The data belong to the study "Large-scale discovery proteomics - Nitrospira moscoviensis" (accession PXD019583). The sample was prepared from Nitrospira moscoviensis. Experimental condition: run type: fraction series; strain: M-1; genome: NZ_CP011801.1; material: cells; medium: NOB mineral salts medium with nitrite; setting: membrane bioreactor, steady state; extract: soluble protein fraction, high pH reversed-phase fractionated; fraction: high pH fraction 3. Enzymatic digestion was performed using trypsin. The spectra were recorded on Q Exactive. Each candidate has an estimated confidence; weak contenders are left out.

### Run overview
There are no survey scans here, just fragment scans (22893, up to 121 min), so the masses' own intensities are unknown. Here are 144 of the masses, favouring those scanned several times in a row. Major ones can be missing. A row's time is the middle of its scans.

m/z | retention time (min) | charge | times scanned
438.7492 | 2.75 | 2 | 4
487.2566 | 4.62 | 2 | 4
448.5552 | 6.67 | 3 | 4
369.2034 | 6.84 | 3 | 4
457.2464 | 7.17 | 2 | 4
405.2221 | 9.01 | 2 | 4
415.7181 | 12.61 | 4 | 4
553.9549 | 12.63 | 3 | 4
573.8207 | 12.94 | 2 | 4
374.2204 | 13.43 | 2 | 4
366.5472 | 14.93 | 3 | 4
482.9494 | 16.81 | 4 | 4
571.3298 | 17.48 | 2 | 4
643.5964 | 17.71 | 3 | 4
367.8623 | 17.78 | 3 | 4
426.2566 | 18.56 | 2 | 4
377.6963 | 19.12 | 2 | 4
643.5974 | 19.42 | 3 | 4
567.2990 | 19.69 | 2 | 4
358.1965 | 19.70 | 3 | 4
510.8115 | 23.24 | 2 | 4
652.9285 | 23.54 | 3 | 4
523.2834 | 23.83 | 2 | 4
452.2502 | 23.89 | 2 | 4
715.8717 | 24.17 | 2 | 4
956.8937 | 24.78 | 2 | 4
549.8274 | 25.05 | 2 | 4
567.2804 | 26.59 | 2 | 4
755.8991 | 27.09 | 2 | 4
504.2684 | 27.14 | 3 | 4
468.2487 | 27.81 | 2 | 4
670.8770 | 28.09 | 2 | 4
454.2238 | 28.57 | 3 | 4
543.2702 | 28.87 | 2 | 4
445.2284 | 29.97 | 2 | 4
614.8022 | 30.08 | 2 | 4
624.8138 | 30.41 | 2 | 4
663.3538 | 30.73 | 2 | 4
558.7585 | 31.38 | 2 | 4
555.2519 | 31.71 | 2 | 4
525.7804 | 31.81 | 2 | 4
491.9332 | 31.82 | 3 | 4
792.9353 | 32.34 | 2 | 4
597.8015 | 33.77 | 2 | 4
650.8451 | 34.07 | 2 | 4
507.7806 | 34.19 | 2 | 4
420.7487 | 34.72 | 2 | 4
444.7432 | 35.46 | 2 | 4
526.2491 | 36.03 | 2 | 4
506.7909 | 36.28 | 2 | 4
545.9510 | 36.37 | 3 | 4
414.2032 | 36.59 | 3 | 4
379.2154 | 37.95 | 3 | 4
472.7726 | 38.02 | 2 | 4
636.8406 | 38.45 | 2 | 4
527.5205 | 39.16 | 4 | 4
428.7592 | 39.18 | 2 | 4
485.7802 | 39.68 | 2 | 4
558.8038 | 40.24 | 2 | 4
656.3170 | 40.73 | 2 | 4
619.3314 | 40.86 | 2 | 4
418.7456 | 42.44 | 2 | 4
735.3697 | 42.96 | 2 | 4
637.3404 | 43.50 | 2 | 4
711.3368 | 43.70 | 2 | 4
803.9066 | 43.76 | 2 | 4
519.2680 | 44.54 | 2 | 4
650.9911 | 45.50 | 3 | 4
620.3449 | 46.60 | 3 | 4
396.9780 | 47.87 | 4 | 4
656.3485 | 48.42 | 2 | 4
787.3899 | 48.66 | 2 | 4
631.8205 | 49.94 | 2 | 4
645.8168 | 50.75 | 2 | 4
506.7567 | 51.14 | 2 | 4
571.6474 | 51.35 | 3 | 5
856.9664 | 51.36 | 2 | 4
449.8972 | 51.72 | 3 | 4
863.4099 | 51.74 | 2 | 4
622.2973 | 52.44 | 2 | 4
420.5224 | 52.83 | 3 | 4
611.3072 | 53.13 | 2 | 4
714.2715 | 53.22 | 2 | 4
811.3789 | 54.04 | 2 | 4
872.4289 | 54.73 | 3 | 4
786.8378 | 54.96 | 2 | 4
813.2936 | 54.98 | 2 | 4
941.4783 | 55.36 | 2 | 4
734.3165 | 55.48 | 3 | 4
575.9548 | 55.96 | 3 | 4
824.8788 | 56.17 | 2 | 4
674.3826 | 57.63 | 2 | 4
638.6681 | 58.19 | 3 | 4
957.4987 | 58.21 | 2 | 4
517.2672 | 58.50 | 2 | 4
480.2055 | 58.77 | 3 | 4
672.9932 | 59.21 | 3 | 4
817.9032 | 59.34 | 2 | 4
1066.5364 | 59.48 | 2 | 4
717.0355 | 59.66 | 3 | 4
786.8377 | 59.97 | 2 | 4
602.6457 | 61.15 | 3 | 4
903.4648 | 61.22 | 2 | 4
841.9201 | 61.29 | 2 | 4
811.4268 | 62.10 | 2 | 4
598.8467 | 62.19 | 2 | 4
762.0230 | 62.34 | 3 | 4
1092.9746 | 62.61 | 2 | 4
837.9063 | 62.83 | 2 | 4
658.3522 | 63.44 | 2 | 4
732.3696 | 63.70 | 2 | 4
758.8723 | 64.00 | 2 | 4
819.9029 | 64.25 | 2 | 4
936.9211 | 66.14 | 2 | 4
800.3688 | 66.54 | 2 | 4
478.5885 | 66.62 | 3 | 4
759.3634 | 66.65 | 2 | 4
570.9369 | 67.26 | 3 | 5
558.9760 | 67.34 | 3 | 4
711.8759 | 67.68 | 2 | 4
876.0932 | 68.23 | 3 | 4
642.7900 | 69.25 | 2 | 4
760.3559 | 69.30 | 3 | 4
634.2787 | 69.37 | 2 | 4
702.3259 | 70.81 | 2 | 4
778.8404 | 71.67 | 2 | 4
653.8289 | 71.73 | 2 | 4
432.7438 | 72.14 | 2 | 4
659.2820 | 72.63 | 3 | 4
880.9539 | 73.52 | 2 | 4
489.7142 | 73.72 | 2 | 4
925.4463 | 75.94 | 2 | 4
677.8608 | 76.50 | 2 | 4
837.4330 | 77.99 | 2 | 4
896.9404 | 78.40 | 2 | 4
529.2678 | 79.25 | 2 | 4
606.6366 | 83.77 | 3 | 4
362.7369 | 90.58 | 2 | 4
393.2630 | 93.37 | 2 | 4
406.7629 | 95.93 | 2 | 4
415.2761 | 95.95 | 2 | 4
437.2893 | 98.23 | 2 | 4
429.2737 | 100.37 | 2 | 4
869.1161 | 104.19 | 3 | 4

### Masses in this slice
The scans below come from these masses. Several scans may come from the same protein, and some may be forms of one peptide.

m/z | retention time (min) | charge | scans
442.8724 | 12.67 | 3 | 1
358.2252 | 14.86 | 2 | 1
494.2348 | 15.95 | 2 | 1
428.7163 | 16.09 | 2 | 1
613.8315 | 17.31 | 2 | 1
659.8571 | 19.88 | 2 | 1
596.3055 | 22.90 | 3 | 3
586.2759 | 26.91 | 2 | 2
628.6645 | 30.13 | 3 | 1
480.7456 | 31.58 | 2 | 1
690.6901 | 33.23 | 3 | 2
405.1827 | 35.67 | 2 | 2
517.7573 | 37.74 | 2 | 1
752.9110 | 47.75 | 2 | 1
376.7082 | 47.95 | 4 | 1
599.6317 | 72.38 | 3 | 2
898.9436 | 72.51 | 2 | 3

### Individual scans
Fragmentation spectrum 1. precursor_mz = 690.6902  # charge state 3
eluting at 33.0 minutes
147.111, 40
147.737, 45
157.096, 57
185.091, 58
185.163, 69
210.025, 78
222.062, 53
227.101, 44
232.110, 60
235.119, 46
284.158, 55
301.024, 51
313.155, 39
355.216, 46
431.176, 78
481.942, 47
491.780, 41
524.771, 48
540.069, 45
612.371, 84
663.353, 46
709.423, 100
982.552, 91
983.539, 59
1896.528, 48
Marked peaks: 147.111 y(1); 612.371 y(6); 709.423 y(7); 355.216 y(7)++; 185.091 b(2); 284.158 b(3); 157.096 a(2)
Peptide matches:
#1 SPVATPHSAQAAGDAPPPIASK, probability 60%

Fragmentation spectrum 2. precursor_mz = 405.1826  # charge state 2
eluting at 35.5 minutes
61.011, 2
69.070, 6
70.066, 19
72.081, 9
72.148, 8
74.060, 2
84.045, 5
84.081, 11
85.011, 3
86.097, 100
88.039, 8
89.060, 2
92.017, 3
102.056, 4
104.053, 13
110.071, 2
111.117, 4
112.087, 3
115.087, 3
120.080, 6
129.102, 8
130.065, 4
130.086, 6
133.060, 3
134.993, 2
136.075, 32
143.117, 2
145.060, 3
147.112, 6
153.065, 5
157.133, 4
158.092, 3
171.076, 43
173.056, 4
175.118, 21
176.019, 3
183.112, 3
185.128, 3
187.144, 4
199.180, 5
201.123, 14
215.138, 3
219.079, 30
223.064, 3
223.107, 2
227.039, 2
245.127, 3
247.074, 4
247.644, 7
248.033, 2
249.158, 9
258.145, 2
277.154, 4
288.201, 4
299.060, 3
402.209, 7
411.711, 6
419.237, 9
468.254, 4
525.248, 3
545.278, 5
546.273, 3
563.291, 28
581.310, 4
Marked peaks: 175.118 y(1); 419.237 y(3); 563.291 y(5); 247.074 b(2); 158.092 y(1)-NH3; 402.209 y(3)-NH3; 245.127 y(4)-NH3++; 545.278 y(5)-H2O; 546.273 y(5)-NH3; 88.039 a(1); 219.079 a(2); 70.066 immonium P; 104.053 immonium M; 112.087 immonium R-NH3; 120.080 immonium F
Peptide matches:
#1 DMGSPFR, probability 65%

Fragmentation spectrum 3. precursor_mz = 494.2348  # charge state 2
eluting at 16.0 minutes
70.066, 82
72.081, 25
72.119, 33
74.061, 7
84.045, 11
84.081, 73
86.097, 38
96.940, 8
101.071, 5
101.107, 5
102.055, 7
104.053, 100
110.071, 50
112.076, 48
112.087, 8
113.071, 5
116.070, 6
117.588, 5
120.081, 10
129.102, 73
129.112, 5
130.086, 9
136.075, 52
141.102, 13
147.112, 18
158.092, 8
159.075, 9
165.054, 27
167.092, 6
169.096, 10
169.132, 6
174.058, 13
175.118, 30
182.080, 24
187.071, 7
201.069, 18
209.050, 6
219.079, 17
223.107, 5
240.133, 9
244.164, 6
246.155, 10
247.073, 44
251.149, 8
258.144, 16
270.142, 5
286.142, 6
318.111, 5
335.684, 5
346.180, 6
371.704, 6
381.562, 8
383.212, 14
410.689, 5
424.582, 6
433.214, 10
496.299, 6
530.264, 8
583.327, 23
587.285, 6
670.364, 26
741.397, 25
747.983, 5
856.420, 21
Marked peaks: 175.118 y(1); 246.155 y(2); 383.212 y(3); 496.299 y(4); 583.327 y(5); 670.364 y(6); 335.684 y(6)++; 741.397 y(7); 856.420 y(8); 247.073 b(2); 318.111 b(3); 158.092 y(1)-NH3; 219.079 a(2); 86.097 immonium L/I; 104.053 immonium M; 110.071 immonium H; 112.087 immonium R-NH3; 129.112 immonium R
Peptide matches:
#1 MDASSLHAR, probability 99%

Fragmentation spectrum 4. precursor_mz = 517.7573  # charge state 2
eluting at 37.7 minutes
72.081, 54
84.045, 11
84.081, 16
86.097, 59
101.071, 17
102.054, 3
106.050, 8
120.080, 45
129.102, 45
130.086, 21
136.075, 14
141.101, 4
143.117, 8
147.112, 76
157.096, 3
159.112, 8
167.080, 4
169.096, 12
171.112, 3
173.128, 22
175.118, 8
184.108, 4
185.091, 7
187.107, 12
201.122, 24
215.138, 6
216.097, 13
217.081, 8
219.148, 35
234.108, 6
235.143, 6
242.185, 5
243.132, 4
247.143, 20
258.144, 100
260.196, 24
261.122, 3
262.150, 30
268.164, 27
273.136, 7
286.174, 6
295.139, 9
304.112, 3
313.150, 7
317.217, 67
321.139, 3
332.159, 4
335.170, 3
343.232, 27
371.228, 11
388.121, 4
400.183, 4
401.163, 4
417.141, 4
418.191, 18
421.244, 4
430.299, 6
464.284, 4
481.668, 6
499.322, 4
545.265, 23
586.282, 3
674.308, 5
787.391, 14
Marked peaks: 106.050 y(1); 234.108 y(2); 321.139 y(3); 418.191 y(4); 586.282 y(6); 187.107 b(2); 286.174 b(3); 216.097 y(2)-H2O; 217.081 y(2)-NH3; 304.112 y(3)-NH3; 400.183 y(4)-H2O; 401.163 y(4)-NH3; 169.096 b(2)-H2O; 268.164 b(3)-H2O; 159.112 a(2); 72.081 immonium V; 84.045 immonium Q-NH3; 101.071 immonium Q; 136.075 immonium Y
Peptide matches:
#1 VSVYPAPSQS, probability 99%

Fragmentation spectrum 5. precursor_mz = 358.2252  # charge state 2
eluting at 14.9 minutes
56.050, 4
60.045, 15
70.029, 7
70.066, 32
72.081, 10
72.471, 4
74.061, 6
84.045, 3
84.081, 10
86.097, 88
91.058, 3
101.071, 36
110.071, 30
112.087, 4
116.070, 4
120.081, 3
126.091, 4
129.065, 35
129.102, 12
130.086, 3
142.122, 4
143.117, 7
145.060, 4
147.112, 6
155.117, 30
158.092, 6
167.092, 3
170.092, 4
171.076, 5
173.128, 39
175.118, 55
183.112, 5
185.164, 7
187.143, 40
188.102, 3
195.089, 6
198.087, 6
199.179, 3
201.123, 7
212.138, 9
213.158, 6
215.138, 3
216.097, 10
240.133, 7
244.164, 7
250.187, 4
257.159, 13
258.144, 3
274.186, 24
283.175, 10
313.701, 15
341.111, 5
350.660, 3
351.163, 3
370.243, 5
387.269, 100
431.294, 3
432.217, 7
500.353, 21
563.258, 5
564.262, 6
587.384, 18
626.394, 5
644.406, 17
Marked peaks: 175.118 y(1); 274.186 y(2); 387.269 y(3); 500.353 y(4); 587.384 y(5); 644.406 y(6); 129.065 b(2); 216.097 b(3); 158.092 y(1)-NH3; 257.159 y(2)-NH3; 370.243 y(3)-NH3; 626.394 y(6)-H2O; 313.701 y(6)-H2O++; 198.087 b(3)-H2O; 101.071 a(2); 188.102 a(3); 145.060 GS internal; 173.128 SI-CO internal; 183.112 SI-H2O internal; 185.164 IV-CO internal; 201.123 SI internal; 213.158 IV internal; 240.133 GSI-H2O internal; 258.144 GSI internal; 60.045 immonium S; 72.081 immonium V; 86.097 immonium L/I; 112.087 immonium R-NH3
Peptide matches:
#1 AGSIIVR, probability 99%

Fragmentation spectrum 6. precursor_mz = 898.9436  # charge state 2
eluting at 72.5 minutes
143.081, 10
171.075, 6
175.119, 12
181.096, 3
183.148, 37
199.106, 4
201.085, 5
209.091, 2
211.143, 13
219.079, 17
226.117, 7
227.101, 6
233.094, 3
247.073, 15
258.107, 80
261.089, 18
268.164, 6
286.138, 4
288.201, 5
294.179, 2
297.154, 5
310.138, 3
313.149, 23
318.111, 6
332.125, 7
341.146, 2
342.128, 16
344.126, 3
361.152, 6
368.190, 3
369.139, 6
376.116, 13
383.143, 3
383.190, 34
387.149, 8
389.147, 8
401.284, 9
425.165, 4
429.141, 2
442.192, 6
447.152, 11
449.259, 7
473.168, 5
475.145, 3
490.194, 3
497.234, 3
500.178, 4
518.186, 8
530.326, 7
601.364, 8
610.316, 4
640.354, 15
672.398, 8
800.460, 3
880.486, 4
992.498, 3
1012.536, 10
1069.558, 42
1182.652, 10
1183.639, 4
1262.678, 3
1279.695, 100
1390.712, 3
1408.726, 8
Marked peaks: 175.119 y(1); 288.201 y(2); 401.284 y(3); 530.326 y(4); 601.364 y(5); 672.398 y(6); 800.460 y(7); 449.259 y(8)++; 1012.536 y(9); 1069.558 y(10); 1182.652 y(11); 1279.695 y(12); 640.354 y(12)++; 1408.726 y(13); 143.081 b(2); 258.107 b(3); 389.147 b(4); 518.186 b(5); 880.486 y(8)-NH3; 1262.678 y(12)-NH3; 500.178 b(5)-H2O; 361.152 a(4); 490.194 a(5); 183.148 PI-CO internal; 199.106 EP-CO internal; 201.085 AE internal; 209.091 EP-H2O internal; 211.143 PI internal; 219.079 DM-CO internal; 226.117 PQ internal; 227.101 EP internal; 233.094 ME-CO internal; 247.073 DM internal; 261.089 ME internal; 268.164 PIG internal; 286.138 IGD internal; 297.154 PQA internal; 318.111 ADM internal; 341.146 DPQ internal; 368.190 PQAA internal; 376.116 DME internal; 383.190 PIGD internal; 447.152 ADME internal; 473.168 DMEP internal; 497.234 PQAAE internal; 610.316 PQAAEL internal
Peptide matches:
#1 AADMEPIGDPQAAELLR, probability 99%

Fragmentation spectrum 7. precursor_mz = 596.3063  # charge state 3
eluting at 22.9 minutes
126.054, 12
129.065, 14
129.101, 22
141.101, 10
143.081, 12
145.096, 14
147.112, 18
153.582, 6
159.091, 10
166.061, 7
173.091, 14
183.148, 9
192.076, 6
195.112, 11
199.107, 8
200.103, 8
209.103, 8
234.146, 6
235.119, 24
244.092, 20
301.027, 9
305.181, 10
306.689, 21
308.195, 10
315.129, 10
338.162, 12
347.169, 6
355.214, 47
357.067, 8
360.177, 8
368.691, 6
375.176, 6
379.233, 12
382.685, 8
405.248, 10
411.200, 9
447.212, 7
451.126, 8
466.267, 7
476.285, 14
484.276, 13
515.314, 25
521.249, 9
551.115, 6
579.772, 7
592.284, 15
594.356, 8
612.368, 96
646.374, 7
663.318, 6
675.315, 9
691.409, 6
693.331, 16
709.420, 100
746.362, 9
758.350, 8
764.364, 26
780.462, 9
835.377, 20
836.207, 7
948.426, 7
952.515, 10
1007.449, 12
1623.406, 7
Marked peaks: 147.112 y(1); 234.146 y(2); 305.181 y(3); 515.314 y(5); 612.368 y(6); 306.689 y(6)++; 709.420 y(7); 355.214 y(7)++; 780.462 y(8); 952.515 y(10); 173.091 b(2); 693.331 b(7); 347.169 b(7)++; 764.364 b(8); 382.685 b(8)++; 1007.449 b(11); 129.101 y(1)-H2O; 594.356 y(6)-H2O; 691.409 y(7)-H2O; 675.315 b(7)-H2O; 338.162 b(7)-H2O++; 746.362 b(8)-H2O; 145.096 a(2); 129.065 AG internal; 143.081 AA internal; 195.112 PP internal; 199.107 TP internal; 200.103 AQ internal; 235.119 PH internal; 244.092 AGD internal; 308.195 PPI internal; 315.129 AAGD internal; 379.233 PPIA internal; 405.248 PPPI internal; 466.267 PPIAS internal; 476.285 PPPIA internal; 592.284 PHSAQA internal
Peptide matches:
#1 ATPHSAQAAGDAPPPIASK, probability 99%

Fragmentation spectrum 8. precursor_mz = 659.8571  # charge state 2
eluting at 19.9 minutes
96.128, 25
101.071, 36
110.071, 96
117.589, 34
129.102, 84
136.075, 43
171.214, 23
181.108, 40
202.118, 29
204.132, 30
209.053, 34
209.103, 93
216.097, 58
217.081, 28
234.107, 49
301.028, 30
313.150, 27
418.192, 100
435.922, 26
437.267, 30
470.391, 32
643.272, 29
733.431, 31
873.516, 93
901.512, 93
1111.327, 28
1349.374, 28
Marked peaks: 234.107 y(2); 418.192 y(4); 733.431 b(6); 901.512 b(8); 216.097 y(2)-H2O; 217.081 y(2)-NH3; 313.150 PSQ internal; 101.071 immonium Q; 136.075 immonium Y
Peptide matches:
#1 RKVSVYPAPSQS, probability 90%

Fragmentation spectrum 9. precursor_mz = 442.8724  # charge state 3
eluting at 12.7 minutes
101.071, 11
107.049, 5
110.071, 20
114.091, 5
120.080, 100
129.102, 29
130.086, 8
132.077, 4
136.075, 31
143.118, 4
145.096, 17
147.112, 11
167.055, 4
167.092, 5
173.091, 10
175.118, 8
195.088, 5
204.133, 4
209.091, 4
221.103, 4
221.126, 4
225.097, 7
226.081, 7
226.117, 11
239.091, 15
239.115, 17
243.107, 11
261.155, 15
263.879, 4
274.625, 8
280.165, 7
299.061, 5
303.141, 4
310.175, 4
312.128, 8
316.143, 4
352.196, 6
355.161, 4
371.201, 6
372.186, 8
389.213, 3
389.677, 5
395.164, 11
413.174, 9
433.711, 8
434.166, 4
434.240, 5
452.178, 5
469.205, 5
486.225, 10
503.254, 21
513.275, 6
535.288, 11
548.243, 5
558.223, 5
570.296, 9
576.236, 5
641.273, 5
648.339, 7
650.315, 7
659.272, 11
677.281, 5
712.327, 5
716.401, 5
Marked peaks: 147.112 y(1); 261.155 y(2); 389.213 y(3); 503.254 y(4); 650.315 y(5); 312.128 b(3); 413.174 b(4); 576.236 b(5); 677.281 b(6); 129.102 y(1)-H2O; 130.086 y(1)-NH3; 371.201 y(3)-H2O; 372.186 y(3)-NH3; 486.225 y(4)-NH3; 395.164 b(4)-H2O; 558.223 b(5)-H2O; 659.272 b(6)-H2O; 548.243 a(5); 221.103 HT-H2O internal; 225.097 SH internal; 239.115 HT internal; 243.107 NQ internal; 101.071 immonium Q; 110.071 immonium H; 120.080 immonium F; 136.075 immonium Y
Peptide matches:
#1 SSHTYTFNQNK, probability 99%

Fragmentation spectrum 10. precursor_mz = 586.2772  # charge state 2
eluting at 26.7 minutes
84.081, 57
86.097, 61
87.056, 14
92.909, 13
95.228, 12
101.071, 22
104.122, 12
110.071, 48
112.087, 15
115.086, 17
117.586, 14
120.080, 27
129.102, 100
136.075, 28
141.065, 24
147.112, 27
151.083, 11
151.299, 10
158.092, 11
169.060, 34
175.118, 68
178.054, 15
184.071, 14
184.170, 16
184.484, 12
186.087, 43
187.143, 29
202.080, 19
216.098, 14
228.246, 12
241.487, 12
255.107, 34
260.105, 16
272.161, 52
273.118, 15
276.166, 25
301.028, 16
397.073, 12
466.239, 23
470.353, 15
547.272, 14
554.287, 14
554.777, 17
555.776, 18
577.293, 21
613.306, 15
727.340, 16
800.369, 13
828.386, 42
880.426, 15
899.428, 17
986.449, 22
Marked peaks: 175.118 y(1); 466.239 y(3); 613.306 y(4); 727.340 y(5); 828.386 y(6); 899.428 y(7); 986.449 y(8); 186.087 b(2); 273.118 b(3); 169.060 b(2)-NH3; 255.107 b(3)-H2O; 158.092 a(2); 87.056 immonium N; 101.071 immonium Q; 112.087 immonium R-NH3; 120.080 immonium F; 136.075 immonium Y
Peptide matches:
#1 ANSATNFYQR, probability 99%

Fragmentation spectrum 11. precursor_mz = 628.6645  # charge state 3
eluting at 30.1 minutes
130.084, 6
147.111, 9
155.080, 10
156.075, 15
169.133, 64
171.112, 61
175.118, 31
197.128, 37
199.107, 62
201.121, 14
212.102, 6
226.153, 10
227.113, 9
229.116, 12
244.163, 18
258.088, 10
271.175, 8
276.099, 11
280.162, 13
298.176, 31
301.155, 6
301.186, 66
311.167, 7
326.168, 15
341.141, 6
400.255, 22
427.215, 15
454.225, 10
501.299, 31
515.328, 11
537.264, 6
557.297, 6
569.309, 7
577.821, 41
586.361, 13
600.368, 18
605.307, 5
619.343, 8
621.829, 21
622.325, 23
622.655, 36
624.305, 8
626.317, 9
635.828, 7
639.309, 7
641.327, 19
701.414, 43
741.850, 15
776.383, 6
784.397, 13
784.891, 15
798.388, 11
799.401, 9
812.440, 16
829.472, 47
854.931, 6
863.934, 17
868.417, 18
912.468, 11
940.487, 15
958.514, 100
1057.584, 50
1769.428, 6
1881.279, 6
Marked peaks: 175.118 y(1); 515.328 y(5); 586.361 y(6); 621.829 y(11)++; 863.934 y(16)++; 641.327 b(6); 741.850 b(14)++; 798.388 b(15)++; 854.931 b(16)++; 271.175 y(2)-NH3; 940.487 y(9)-NH3; 784.397 y(14)-NH3++; 624.305 b(6)-NH3; 622.325 parent-H2O+++; 622.655 parent-NH3+++
Peptide matches:
#1 RAALNDREQNEAGGILR selected as M+1, probability 90%

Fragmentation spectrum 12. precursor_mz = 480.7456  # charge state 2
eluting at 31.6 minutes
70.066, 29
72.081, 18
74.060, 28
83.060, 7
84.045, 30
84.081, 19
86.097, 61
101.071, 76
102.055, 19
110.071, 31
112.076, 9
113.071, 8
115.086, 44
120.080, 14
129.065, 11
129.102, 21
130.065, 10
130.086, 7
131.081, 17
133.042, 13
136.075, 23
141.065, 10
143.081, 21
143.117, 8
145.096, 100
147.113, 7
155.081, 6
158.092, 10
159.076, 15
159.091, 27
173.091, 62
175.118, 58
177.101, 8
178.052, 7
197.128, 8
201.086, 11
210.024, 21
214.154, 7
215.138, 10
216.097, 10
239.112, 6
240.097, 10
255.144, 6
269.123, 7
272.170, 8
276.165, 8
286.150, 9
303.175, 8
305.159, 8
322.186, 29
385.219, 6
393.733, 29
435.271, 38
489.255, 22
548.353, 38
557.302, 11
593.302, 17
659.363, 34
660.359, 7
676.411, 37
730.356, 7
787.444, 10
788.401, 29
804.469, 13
Marked peaks: 175.118 y(1); 303.175 y(2); 489.255 y(3); 659.363 y(5); 788.401 y(6); 173.091 b(2); 158.092 y(1)-NH3; 286.150 y(2)-NH3; 155.081 b(2)-H2O; 74.060 a(1); 145.096 a(2); 84.045 immonium E-H2O; 86.097 immonium L/I; 101.071 immonium Q; 102.055 immonium E; 159.091 immonium W
Peptide matches:
#1 TAEGIWQR, probability 99%

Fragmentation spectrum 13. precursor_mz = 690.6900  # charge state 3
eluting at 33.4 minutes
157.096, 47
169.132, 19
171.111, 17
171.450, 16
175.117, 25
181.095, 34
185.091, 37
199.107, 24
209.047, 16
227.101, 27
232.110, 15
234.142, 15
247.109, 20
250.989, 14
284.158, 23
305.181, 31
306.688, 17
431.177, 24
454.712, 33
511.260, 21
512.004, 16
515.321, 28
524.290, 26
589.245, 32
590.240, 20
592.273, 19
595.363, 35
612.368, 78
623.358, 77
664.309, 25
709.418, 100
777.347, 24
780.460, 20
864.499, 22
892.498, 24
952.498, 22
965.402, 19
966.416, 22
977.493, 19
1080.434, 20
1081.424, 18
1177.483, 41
Compared with scan 7, this peptide measures about 283.15 Da heavier. The peaks in common include that scan's y(2), y(3), y(5), y(6), y(6)++, y(7), y(8) and y(10).
Marked peaks: 234.142 y(2); 305.181 y(3); 515.321 y(5); 612.368 y(6); 306.688 y(6)++; 709.418 y(7); 780.460 y(8); 952.498 y(10); 185.091 b(2); 284.158 b(3); 157.096 a(2)
Peptide matches:
#1 SPVATPHSAQAAGDAPPPIASK, probability 90%

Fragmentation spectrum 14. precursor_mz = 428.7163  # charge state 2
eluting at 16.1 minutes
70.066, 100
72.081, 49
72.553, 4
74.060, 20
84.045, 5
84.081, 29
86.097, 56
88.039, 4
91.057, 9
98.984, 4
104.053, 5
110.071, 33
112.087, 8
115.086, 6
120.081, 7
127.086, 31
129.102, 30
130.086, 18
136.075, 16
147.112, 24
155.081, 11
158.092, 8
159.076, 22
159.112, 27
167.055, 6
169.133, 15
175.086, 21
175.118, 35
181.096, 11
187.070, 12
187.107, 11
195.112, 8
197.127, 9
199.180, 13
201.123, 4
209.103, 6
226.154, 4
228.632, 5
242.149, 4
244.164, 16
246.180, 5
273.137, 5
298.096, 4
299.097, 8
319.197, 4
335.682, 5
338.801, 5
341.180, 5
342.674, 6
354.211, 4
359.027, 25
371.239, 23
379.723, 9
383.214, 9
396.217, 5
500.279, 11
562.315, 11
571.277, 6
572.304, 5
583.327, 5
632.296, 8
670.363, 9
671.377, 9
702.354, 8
Relative to scan 3, this peptide measures about 131.04 Da lighter. Shared peaks include that scan's y(1), y(3), y(5), y(6) and y(6)++. Shifted by that mass: scan 3's b(3) to 187.070 (b(2) here).
Marked peaks: 175.118 y(1); 383.214 y(3); 583.327 y(5); 670.363 y(6); 335.682 y(6)++; 187.070 b(2); 158.092 y(1)-NH3; 88.039 a(1); 159.076 a(2); 86.097 immonium L/I; 110.071 immonium H; 112.087 immonium R-NH3
Peptide matches:
#1 DASSLHAR, probability 95%

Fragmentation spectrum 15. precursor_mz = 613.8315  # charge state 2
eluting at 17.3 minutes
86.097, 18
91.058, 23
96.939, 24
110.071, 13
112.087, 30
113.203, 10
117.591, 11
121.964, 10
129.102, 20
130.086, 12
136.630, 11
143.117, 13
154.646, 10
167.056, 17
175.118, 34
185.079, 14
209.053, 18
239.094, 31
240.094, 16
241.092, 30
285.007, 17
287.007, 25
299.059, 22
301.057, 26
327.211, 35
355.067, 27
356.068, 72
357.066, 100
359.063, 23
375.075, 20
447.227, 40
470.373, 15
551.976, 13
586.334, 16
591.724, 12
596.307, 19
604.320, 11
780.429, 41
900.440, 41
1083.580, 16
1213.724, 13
Marked peaks: 175.118 y(1); 447.227 y(4); 900.440 y(9); 327.211 b(3); 780.429 b(8); 143.117 a(2); 86.097 immonium L/I; 112.087 immonium R-NH3
Peptide matches:
#1 GLRPLAGDASNR, probability 90%

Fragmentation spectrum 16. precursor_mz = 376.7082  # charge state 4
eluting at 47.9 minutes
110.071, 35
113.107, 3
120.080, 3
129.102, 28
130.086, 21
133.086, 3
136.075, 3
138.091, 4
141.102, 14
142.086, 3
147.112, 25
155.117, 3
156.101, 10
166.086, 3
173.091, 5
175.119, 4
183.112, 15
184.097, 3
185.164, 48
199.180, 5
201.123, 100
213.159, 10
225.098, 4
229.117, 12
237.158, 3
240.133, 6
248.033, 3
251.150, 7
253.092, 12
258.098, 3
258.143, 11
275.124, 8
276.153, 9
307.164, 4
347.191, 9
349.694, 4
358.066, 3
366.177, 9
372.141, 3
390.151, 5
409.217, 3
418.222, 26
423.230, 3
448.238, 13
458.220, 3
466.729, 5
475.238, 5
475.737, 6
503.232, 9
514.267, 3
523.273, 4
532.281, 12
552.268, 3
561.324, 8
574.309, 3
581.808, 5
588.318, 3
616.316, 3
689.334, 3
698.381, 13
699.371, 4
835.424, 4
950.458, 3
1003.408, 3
Marked peaks: 147.112 y(1); 276.153 y(2); 347.191 y(3); 448.238 y(4); 561.324 y(5); 698.381 y(6); 349.694 y(6)++; 418.222 y(7)++; 950.458 y(8); 475.737 y(8)++; 532.281 y(9)++; 581.808 y(10)++; 229.117 b(2); 129.102 y(1)-H2O; 130.086 y(1)-NH3; 258.143 y(2)-H2O; 409.217 y(7)-H2O++; 466.729 y(8)-H2O++; 523.273 y(9)-H2O++; 201.123 a(2); 173.091 TA internal; 185.164 LV-CO internal; 213.159 LV internal; 225.098 DH-CO internal; 251.150 HI internal; 253.092 DH internal; 275.124 HH internal; 366.177 LDH internal; 390.151 DHH internal; 423.230 HITA internal; 503.232 LDHH internal; 110.071 immonium H
Peptide matches:
#1 DLLVLDHHITAEK, probability 99%

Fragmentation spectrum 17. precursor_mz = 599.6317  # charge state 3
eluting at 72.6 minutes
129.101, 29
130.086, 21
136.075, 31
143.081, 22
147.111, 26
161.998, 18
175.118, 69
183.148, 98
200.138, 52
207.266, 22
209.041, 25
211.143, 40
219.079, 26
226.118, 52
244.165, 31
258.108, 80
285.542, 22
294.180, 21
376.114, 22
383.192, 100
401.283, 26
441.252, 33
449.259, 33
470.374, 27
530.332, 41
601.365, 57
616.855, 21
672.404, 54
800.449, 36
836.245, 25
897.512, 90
Same neutral mass as scan 6, in a different charge state and at about the same time. Shared peaks include scan 6's b(2), b(3), y(1), y(3), y(4), y(5), y(6) and y(8)++.
Marked peaks: 175.118 y(1); 401.283 y(3); 530.332 y(4); 601.365 y(5); 672.404 y(6); 897.512 y(8); 449.259 y(8)++; 143.081 b(2); 258.108 b(3); 183.148 PI-CO internal; 211.143 PI internal; 226.118 PQ internal; 376.114 DME internal; 383.192 PIGD internal
Peptide matches:
#1 AADMEPIGDPQAAELLR, probability 99%

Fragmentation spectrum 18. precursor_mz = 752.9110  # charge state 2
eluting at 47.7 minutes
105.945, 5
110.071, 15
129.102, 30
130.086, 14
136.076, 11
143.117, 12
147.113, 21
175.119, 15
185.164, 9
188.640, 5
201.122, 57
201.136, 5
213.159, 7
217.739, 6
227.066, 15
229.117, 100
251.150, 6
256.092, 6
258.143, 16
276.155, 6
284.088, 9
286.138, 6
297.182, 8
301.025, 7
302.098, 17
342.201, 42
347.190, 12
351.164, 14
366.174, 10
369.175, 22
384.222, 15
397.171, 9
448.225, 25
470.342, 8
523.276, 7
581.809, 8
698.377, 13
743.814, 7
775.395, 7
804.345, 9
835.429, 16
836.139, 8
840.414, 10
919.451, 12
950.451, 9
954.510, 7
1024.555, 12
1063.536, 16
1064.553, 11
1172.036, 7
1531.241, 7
Marked peaks: 147.113 y(1); 276.155 y(2); 347.190 y(3); 698.377 y(6); 835.429 y(7); 950.451 y(8); 1063.536 y(9); 581.809 y(10)++; 229.117 b(2); 342.201 b(3); 129.102 y(1)-H2O; 130.086 y(1)-NH3; 258.143 y(2)-H2O; 523.276 y(9)-H2O++; 201.122 a(2); 185.164 LV-CO internal; 213.159 LV internal; 251.150 HI internal; 366.174 LDH internal; 110.071 immonium H
Peptide matches:
#1 DLLVLDHHITAEK selected as M+1, probability 99%

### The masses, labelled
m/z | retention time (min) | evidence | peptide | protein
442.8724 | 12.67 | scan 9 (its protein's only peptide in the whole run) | SSHTYTFNQNK | Uncharacterized protein (A0A0K2GES0) (rests on one peptide)
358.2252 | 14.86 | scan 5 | AGSIIVR | rpmA
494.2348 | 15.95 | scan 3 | MDASSLHAR | DHHA1 domain-containing protein (A0A0K2GI92)
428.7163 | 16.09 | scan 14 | DASSLHAR | DHHA1 domain-containing protein (A0A0K2GI92)
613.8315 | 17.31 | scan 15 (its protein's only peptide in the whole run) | GLRPLAGDASNR | Putative Phosphotransferase (A0A0K2GHM3) (rests on one peptide)
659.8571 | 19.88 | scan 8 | RKVSVYPAPSQS | rpmA
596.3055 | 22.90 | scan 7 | ATPHSAQAAGDAPPPIASK | cdsA
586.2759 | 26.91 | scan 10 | ANSATNFYQR | Putative helicase (A0A0K2GGT4)
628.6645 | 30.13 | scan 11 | RAALNDREQNEAGGILR selected as M+1 | Putative helicase (A0A0K2GGT4)
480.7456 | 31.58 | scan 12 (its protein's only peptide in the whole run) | TAEGIWQR | Putative Response regulator, CheY-like (A0A0K2GD68) (rests on one peptide)
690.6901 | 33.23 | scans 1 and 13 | SPVATPHSAQAAGDAPPPIASK | cdsA
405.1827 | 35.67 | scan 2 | DMGSPFR (uncertain) | Putative Signal peptide peptidase SppA (A0A0K2GFI8), if the peptide is right
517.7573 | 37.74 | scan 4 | VSVYPAPSQS | rpmA
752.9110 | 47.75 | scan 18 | DLLVLDHHITAEK selected as M+1 | DHHA1 domain-containing protein (A0A0K2GI92)
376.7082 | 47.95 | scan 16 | DLLVLDHHITAEK | DHHA1 domain-containing protein (A0A0K2GI92)
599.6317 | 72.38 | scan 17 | AADMEPIGDPQAAELLR | Putative helicase (A0A0K2GGT4)
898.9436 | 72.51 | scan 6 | AADMEPIGDPQAAELLR | Putative helicase (A0A0K2GGT4)

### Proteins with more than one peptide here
- Scans 3, 14, 16 and 18: 3 peptides of DHHA1 domain-containing protein (NITMOv2_4288, A0A0K2GI92). These scans cover residues 1-9 and 82-94 of its 291 residues.
- Scans 4, 5 and 8: 3 peptides of Large ribosomal subunit protein bL27 (rpmA, A0A0K2G8Y6). These scans cover residues 33-39 and 76-87 of its 87 residues.
- Scans 6, 10, 11 and 17: 3 peptides of Putative helicase (NITMOv2_3787, A0A0K2GGT4). These scans cover residues 84-93, 458-474 and 505-521 of its 593 residues.
- Scans 7 and 13: 2 peptides of Phosphatidate cytidylyltransferase (cdsA, A0A0K2GB72). These scans cover residues 11-32 of its 308 residues. Scan 1 may belong here too.